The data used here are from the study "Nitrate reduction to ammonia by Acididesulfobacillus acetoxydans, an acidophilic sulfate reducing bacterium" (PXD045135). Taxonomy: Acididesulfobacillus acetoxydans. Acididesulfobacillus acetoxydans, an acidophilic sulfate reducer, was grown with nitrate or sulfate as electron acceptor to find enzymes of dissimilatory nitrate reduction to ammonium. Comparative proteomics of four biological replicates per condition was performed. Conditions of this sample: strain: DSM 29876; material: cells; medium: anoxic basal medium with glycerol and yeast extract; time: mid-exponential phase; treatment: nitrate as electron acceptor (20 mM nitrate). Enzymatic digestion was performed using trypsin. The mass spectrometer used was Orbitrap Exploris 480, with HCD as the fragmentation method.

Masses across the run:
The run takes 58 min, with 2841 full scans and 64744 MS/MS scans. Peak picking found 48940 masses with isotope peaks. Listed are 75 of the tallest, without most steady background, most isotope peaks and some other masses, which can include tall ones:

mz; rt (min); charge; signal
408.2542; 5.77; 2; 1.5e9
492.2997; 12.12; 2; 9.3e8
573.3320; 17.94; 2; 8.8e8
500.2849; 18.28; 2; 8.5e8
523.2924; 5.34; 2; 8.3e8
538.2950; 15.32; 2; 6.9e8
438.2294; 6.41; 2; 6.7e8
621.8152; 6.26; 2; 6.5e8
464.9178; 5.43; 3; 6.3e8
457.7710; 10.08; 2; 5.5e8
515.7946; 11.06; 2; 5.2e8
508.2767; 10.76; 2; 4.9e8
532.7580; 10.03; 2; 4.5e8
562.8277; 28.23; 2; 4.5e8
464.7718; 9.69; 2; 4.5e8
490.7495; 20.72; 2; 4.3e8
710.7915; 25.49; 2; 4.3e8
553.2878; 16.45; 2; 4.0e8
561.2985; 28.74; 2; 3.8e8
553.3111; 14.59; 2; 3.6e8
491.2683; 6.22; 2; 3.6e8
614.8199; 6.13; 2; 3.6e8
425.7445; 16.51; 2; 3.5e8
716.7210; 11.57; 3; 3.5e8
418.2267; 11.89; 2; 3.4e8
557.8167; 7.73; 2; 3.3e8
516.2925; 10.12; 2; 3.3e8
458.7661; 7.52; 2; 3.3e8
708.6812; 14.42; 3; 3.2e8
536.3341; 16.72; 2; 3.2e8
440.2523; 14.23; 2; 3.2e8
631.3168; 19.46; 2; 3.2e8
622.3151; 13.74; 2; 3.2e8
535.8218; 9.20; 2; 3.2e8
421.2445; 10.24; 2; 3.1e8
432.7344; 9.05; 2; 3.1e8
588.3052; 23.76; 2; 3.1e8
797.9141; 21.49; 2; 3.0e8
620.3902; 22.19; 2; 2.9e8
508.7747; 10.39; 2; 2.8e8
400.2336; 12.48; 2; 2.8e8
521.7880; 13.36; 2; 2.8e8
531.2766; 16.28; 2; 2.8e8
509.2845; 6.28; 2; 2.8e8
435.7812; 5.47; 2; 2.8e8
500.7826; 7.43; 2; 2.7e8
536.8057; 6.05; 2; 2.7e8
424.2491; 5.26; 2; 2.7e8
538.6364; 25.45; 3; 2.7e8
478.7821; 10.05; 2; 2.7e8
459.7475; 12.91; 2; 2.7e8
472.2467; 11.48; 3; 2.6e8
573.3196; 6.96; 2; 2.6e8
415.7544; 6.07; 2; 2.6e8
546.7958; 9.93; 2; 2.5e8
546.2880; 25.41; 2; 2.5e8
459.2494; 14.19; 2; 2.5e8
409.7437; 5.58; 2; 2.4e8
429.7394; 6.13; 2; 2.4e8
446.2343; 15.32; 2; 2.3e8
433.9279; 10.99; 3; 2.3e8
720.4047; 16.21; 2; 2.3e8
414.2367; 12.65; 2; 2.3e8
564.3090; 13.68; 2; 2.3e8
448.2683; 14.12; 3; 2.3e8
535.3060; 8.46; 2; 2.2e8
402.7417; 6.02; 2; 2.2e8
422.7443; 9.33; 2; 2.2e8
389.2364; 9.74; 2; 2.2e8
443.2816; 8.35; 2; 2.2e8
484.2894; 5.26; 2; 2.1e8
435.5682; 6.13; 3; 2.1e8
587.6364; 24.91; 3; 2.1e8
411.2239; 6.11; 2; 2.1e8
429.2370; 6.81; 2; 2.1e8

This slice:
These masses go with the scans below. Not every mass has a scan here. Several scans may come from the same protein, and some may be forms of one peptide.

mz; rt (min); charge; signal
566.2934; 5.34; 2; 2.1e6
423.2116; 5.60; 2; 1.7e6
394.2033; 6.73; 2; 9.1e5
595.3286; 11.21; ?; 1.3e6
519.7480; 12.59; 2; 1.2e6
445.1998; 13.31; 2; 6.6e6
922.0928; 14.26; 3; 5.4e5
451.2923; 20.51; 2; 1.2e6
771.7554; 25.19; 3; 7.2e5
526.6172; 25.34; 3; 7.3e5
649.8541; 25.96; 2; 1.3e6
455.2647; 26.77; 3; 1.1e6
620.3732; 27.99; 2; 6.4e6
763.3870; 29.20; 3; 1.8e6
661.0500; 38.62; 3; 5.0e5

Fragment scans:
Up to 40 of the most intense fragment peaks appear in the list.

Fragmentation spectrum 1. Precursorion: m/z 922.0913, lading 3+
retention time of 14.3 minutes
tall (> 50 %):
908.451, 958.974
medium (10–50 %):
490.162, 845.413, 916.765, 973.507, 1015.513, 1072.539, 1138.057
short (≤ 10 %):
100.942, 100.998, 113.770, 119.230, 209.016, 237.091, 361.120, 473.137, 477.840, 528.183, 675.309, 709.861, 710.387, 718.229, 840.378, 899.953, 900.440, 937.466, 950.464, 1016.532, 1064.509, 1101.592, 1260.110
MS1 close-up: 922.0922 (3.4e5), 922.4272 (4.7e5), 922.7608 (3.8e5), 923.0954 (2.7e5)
Putative peptide: MDNEMNLTPANDTSEKKGIGGEQER (90%)
Fragment assignments: b3 = 361.120 | b4-NH3 = 473.137 | b4 = 490.162 | y6 = 675.309 | y13++ = 709.861 | b6-NH3 = 718.229 | y8 = 845.413 | y17++ = 908.451 | y18-NH3++ = 950.464 | y18++ = 958.974 | y9 = 973.507 | y19++ = 1015.513 | y20++ = 1072.539 | y10 = 1101.592 | y21++ = 1138.057

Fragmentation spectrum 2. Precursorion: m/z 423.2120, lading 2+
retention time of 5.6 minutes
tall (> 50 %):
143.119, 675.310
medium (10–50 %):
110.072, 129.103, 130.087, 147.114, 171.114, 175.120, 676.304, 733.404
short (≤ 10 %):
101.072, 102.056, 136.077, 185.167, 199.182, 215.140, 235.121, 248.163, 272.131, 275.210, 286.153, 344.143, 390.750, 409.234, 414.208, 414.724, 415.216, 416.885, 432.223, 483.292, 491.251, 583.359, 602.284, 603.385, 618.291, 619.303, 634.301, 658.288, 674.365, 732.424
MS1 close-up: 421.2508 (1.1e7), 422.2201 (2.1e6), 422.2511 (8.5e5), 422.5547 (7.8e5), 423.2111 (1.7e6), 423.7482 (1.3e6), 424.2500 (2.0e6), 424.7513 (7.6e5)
Putative peptide: GIGGEQER (95%)
Fragment assignments: immonium Q = 101.072 | immonium E = 102.056 | a2 = 143.119 | b2 = 171.114 | y1 = 175.120 | y4-H2O++ = 272.131 | y2-H2O = 286.153 | parent-H2O++ = 414.208 | y3 = 432.223 | y5 = 618.291 | y6-NH3 = 658.288 | y6 = 675.310

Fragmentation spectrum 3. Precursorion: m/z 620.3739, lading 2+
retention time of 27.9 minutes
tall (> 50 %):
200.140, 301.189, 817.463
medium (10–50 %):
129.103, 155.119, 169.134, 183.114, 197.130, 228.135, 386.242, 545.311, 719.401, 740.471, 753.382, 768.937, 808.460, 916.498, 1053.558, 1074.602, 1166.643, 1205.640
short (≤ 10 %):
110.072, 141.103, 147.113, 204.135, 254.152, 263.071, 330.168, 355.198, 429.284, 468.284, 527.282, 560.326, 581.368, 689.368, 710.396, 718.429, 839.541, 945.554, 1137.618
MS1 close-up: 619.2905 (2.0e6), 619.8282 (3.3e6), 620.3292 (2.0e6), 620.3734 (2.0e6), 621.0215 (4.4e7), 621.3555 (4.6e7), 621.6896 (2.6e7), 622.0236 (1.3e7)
Putative peptide: TDLAVLQIPAAK (90%)
Fragment assignments: y1-H2O = 129.103 | y1 = 147.113 | y2-H2O = 200.140 | b3 = 330.168 | y4 = 386.242 | y7 = 740.471 | y8 = 839.541
Probably co-isolated: NIPVGTLLHNIEMKPGK/3 at m/z 621.02, with y2 = 204.135 | b2 = 228.135 | y3 = 301.189 | y4 = 429.284 | y5 = 560.326 | y6 = 689.368 | y8 = 916.498 | b9 = 945.554 | y9 = 1053.558 | y10 = 1166.643

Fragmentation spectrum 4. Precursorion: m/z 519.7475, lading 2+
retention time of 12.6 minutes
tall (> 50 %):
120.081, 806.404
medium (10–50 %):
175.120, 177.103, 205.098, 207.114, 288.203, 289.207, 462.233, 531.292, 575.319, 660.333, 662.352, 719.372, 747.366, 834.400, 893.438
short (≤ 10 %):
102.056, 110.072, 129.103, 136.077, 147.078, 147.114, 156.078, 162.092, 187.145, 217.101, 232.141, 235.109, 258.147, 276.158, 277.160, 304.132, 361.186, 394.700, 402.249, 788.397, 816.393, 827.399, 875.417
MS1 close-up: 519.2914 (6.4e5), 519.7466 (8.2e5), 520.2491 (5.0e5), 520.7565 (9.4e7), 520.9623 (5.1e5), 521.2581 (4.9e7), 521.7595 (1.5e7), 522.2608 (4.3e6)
Putative peptide: GFSSEENLR (99%)
Fragment assignments: immonium E = 102.056 | immonium F = 120.081 | y1 = 175.120 | a2 = 177.103 | b2 = 205.098 | internal FS-CO = 207.114 | internal FS = 235.109 | y2 = 288.203 | y3 = 402.249 | y4 = 531.292 | y5 = 660.333 | y6 = 747.366 | y7-H2O = 816.393 | y7 = 834.400

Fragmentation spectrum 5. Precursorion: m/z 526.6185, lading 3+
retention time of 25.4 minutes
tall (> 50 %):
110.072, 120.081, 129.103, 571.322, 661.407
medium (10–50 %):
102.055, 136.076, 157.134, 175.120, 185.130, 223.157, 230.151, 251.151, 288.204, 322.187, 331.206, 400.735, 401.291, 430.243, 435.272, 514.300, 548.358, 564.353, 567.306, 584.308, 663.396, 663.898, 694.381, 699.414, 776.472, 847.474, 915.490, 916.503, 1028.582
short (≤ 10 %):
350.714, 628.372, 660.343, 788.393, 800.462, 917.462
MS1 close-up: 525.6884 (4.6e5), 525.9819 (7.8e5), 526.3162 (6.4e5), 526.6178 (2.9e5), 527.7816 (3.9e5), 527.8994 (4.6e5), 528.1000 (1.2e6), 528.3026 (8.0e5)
Putative peptide: GTKEPAFGEPYLLR (99%)
Fragment assignments: immonium E = 102.055 | immonium F = 120.081 | immonium Y = 136.076 | y1 = 175.120 | y2 = 288.204 | y5++ = 331.206 | y3 = 401.291 | y4 = 564.353 | b6 = 584.308 | y5 = 661.407 | b8 = 788.393 | y7 = 847.474
Probably co-isolated: HLALILDTKGPEIR/3 at m/z 525.98, with b2 = 251.151 | b3 = 322.187 | b4 = 435.272 | y4 = 514.300 | b5 = 548.358 | y5 = 571.322 | y6 = 699.414 | b7 = 776.472 | y7 = 800.462 | y8 = 915.490 | y9 = 1028.582

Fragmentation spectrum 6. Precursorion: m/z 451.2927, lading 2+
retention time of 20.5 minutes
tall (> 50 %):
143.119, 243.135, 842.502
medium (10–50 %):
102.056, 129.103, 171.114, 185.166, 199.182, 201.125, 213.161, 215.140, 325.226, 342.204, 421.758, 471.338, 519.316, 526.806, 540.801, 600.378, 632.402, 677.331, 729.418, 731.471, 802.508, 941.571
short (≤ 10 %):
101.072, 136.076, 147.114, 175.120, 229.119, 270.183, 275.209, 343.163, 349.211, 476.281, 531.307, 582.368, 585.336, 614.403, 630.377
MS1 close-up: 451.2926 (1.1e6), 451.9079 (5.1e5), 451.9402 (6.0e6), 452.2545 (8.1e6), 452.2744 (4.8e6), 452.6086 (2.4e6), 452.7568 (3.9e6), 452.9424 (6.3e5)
Putative peptide: VAVLGLTTK (99%)
Fragment assignments: y1-H2O = 129.103 | a2 = 143.119 | y1 = 147.114 | b2 = 171.114 | b3 = 270.183 | y3 = 349.211 | y5 = 519.316 | y6 = 632.402 | y7 = 731.471 | y8 = 802.508
Probably co-isolated: AVIEVLEEPVKK/3 at m/z 451.94, with y2 = 275.209 | y5 = 600.378 | y6 = 729.418 | y7 = 842.502 | y8 = 941.571

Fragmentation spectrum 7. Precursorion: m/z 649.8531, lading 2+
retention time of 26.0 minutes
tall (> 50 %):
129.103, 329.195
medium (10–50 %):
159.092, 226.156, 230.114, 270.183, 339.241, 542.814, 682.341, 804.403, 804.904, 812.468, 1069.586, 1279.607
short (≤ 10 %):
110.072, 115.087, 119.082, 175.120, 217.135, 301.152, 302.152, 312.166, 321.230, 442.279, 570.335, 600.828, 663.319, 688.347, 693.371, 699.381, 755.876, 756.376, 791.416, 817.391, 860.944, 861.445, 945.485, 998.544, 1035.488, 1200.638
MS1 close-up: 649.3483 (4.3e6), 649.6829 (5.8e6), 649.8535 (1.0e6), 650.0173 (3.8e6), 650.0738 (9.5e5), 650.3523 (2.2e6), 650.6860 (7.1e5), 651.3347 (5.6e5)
Putative peptide: TQAWLEQPLGR (85%); alternatively TQAWLEQLPGR (10%)
Fragment assignments (best match): immonium W = 159.092 | y1 = 175.120 | b2 = 230.114 | b3 = 301.152 | y4 = 442.279 | y5 = 570.335 | y6 = 699.381 | y7 = 812.468 | y8 = 998.544 | y9 = 1069.586
Probably co-isolated: PKIPFGPTYKEMLDPGR/3 at m/z 649.35, with b2 = 226.156 | y3 = 329.195 | b3 = 339.241 | y6 = 688.347 | y7 = 817.391 | y8 = 945.485

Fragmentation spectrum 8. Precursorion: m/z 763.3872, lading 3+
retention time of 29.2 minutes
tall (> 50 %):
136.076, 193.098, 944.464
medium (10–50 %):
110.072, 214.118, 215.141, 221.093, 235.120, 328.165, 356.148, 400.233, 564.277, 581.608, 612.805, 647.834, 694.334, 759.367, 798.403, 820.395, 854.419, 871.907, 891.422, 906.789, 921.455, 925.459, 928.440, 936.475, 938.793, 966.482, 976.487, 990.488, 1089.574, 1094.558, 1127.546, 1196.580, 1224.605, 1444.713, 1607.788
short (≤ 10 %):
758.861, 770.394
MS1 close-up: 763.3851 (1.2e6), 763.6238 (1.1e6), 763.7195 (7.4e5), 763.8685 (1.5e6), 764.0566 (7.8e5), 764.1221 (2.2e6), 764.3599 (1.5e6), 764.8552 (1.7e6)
Putative peptide: VNNAPVQNSADLVHDLYQYK (60%)
Fragment assignments: immonium H = 110.072 | immonium Y = 136.076 | b2 = 214.118 | b3 = 328.165 | b8-NH3 = 820.395 | y16-H2O++ = 936.475 | y7 = 966.482

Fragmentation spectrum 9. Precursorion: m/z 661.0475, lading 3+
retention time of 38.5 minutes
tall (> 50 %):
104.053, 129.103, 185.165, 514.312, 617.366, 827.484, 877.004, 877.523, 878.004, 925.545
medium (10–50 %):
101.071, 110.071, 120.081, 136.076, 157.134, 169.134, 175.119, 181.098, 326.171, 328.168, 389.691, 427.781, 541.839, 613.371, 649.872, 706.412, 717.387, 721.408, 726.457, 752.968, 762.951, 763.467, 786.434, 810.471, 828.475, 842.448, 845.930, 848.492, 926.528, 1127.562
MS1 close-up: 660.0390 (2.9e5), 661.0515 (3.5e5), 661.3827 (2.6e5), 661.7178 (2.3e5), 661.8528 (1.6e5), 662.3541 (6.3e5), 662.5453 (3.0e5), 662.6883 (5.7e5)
Putative peptide: MPVELLSELDKLVGPGKR (99%)
Fragment assignments: immonium M = 104.053 | y1 = 175.119 | internal PVE = 326.171 | b3 = 328.168 | y8++ = 427.781 | y5 = 514.312 | y10++ = 541.839 | y6 = 613.371 | y17+++ = 617.366 | y12++ = 649.872 | y13++ = 706.412 | y7 = 726.457 | y14++ = 762.951 | y15++ = 827.484 | y16++ = 877.004 | y17++ = 925.545 | b10 = 1127.562

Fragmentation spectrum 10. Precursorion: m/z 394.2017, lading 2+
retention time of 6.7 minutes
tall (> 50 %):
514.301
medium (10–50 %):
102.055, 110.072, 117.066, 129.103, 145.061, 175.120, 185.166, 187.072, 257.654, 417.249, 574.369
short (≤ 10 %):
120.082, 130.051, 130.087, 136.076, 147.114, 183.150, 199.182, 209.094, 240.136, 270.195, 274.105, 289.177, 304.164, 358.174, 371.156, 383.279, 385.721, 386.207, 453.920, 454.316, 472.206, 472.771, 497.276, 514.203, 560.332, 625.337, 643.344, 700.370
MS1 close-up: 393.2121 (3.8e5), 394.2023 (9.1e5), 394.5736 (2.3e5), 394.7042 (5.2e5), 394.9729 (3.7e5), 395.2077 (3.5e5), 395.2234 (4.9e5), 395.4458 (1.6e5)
Putative peptide: SGEPLER (99%)
Fragment assignments: immonium E = 102.055 | a2 = 117.066 | b2 = 145.061 | y1 = 175.120 | internal GE = 187.072 | y4++ = 257.654 | b3 = 274.105 | y2 = 304.164 | b4 = 371.156 | y3 = 417.249 | y4-NH3 = 497.276 | y4 = 514.301 | y5-H2O = 625.337 | y5 = 643.344 | y6 = 700.370

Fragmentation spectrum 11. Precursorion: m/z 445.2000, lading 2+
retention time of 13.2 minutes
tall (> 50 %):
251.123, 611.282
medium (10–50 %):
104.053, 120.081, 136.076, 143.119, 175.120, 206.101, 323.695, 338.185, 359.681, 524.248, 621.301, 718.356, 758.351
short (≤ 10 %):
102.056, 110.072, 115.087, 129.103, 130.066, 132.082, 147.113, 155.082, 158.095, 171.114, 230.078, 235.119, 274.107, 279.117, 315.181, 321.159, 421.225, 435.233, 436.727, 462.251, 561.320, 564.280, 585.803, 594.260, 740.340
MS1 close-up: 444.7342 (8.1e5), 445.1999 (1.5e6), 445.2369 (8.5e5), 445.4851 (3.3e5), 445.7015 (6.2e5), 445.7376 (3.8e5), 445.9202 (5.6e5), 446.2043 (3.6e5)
Putative peptide: MFSGEYR (99%)
Fragment assignments: immonium E = 102.056 | immonium M = 104.053 | immonium F = 120.081 | immonium Y = 136.076 | y1-NH3 = 158.095 | y1 = 175.120 | a2 = 251.123 | internal SGE = 274.107 | b2 = 279.117 | y2-NH3 = 321.159 | y2 = 338.185 | y4 = 524.248 | y5-NH3 = 594.260 | y5 = 611.282 | y6-H2O = 740.340 | y6 = 758.351

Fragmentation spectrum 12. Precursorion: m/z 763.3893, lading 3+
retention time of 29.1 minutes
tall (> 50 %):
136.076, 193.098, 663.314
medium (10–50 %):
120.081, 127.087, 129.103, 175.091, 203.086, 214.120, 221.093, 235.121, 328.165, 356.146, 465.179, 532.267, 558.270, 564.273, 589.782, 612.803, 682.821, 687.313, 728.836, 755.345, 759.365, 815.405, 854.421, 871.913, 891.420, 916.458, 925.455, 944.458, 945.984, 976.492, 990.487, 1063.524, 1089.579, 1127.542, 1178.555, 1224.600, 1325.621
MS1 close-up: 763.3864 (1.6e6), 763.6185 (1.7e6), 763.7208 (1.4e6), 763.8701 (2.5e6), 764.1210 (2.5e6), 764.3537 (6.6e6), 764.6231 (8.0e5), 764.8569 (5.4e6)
Putative peptide: VNNAPVQNSADLVHDLYQYK (60%)
Fragment assignments: y1-H2O = 129.103 | immonium Y = 136.076 | b2 = 214.120 | b3 = 328.165
Probably co-isolated: AMFDFTKEYGRY/2 at m/z 764.35, with b2 = 203.086 | b4 = 465.179 | y4 = 558.270 | y5 = 687.313 | y6 = 815.405 | y7 = 916.458 | y8 = 1063.524 | y9 = 1178.555 | y10 = 1325.621

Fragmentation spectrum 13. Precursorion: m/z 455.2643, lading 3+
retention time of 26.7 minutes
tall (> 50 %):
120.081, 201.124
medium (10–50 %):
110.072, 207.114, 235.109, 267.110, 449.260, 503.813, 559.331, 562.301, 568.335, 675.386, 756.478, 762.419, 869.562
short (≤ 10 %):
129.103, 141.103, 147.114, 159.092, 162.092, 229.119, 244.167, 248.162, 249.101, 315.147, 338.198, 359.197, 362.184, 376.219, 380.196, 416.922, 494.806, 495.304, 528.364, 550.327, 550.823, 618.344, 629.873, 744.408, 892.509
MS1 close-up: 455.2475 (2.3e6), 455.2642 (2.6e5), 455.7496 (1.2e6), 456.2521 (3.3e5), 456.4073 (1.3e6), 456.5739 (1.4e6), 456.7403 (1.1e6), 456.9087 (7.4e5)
Putative peptide: VTVTFIRNGQTK (35%)
Fragment assignments: immonium F = 120.081 | y1-H2O = 129.103 | y1 = 147.114 | b2 = 201.124 | y2 = 248.162 | y3-NH3 = 359.197 | y3 = 376.219 | parent-H2O+++ = 449.260

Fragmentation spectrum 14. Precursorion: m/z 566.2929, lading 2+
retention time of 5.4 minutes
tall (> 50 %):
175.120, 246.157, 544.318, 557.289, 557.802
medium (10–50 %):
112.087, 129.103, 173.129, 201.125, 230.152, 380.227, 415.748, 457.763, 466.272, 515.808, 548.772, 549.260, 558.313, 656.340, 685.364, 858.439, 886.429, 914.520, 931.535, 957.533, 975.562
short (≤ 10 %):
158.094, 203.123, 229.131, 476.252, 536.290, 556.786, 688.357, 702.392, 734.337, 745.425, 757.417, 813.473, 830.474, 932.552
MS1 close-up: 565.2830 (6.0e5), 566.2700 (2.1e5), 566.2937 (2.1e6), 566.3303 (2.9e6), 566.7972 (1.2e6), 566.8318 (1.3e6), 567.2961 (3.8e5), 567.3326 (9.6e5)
Putative peptide: QLREETEAR (98%)
Fragment assignments: immonium R-NH3 = 112.087 | y1-NH3 = 158.094 | y1 = 175.120 | y2-NH3 = 229.131 | y2 = 246.157 | y4 = 476.252 | parent-H2O++ = 557.289 | b5 = 656.340 | y6 = 734.337 | a7 = 858.439 | b7 = 886.429

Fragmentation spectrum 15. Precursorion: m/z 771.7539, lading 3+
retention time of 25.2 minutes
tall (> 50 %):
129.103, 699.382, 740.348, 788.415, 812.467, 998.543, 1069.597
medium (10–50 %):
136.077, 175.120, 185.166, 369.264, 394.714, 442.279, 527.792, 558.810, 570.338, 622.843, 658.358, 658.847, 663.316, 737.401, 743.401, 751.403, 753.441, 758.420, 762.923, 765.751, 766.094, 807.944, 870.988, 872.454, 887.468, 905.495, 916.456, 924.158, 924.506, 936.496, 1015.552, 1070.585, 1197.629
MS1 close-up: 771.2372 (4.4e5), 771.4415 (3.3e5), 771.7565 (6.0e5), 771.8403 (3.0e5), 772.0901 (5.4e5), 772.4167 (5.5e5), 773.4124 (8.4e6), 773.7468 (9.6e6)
Against scan 7, the neutral mass is about 1014.55 Da heavier. Shared peaks include that scan's y1, y4, y5, y6, y7, y8 and y9.
Putative peptide: IVRPYEEKTQAWLEQPLGR (99%)
Fragment assignments: immonium Y = 136.077 | y1 = 175.120 | a2 = 185.166 | b3 = 369.264 | y4 = 442.279 | b9++ = 558.810 | y5 = 570.338 | b10++ = 622.843 | b11++ = 658.358 | y6 = 699.382 | b12++ = 751.403 | b6 = 758.420 | parent-H2O+++ = 765.751 | parent-NH3+++ = 766.094 | b13++ = 807.944 | y7 = 812.467 | b14++ = 872.454 | b7 = 887.468 | b15++ = 936.496 | y8 = 998.543 | b8 = 1015.552 | y9 = 1069.597 | y10 = 1197.629

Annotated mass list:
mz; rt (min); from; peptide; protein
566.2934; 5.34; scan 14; QLREETEAR; Uncharacterized protein (A0A8S0WYI1)
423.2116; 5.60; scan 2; GIGGEQER; Peptidase S1C (A0A8S0WZU4)
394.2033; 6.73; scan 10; SGEPLER; 2',3'-cyclic-nucleotide 2'-phosphodiesterase/3'-nucleotidase (A0A8S0W672)
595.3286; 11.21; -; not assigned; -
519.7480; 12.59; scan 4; GFSSEENLR; Transposase, IS4-like (A0A8S0W7H6)
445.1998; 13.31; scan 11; MFSGEYR; Probable butyrate:acetyl-CoA coenzyme A-transferase (A0A8S0WH28)
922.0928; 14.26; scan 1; MDNEMNLTPANDTSEKKGIGGEQER; Peptidase S1C (A0A8S0WZU4)
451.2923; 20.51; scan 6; VAVLGLTTK; 2',3'-cyclic-nucleotide 2'-phosphodiesterase/3'-nucleotidase (A0A8S0W672)
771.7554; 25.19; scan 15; IVRPYEEKTQAWLEQPLGR; 2',3'-cyclic-nucleotide 2'-phosphodiesterase/3'-nucleotidase (A0A8S0W672)
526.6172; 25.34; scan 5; GTKEPAFGEPYLLR; 2',3'-cyclic-nucleotide 2'-phosphodiesterase/3'-nucleotidase (A0A8S0W672)
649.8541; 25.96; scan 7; TQAWLEQPLGR; 2',3'-cyclic-nucleotide 2'-phosphodiesterase/3'-nucleotidase (A0A8S0W672)
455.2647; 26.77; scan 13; VTVTFIRNGQTK (only a guess); Peptidase S1C (A0A8S0WZU4), if the peptide is right
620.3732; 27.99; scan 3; TDLAVLQIPAAK; Peptidase S1C (A0A8S0WZU4)
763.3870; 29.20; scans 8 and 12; VNNAPVQNSADLVHDLYQYK (uncertain); Peptidase S1C (A0A8S0WZU4), if the peptide is right
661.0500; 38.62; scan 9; MPVELLSELDKLVGPGKR; Uncharacterized protein (A0A8S0WYI1)

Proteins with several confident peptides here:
- Scans 1, 2 and 3: 3 peptides of Peptidase S1C (DEACI_2844, A0A8S0WZU4). These scans cover residues 1-25 and 382-393 of its 611 residues. Scans 8, 12 and 13 may belong here too.
- Scans 5, 6, 7, 10 and 15: 5 peptides of 2',3'-cyclic-nucleotide 2'-phosphodiesterase/3'-nucleotidase (DEACI_0175, A0A8S0W672). These scans cover residues 128-141, 149-157, 210-216 and 302-320 of its 534 residues.
- Scans 9 and 14: 2 peptides of Uncharacterized protein (DEACI_1442, A0A8S0WYI1). These scans cover residues 11-28 and 76-84 of its 91 residues.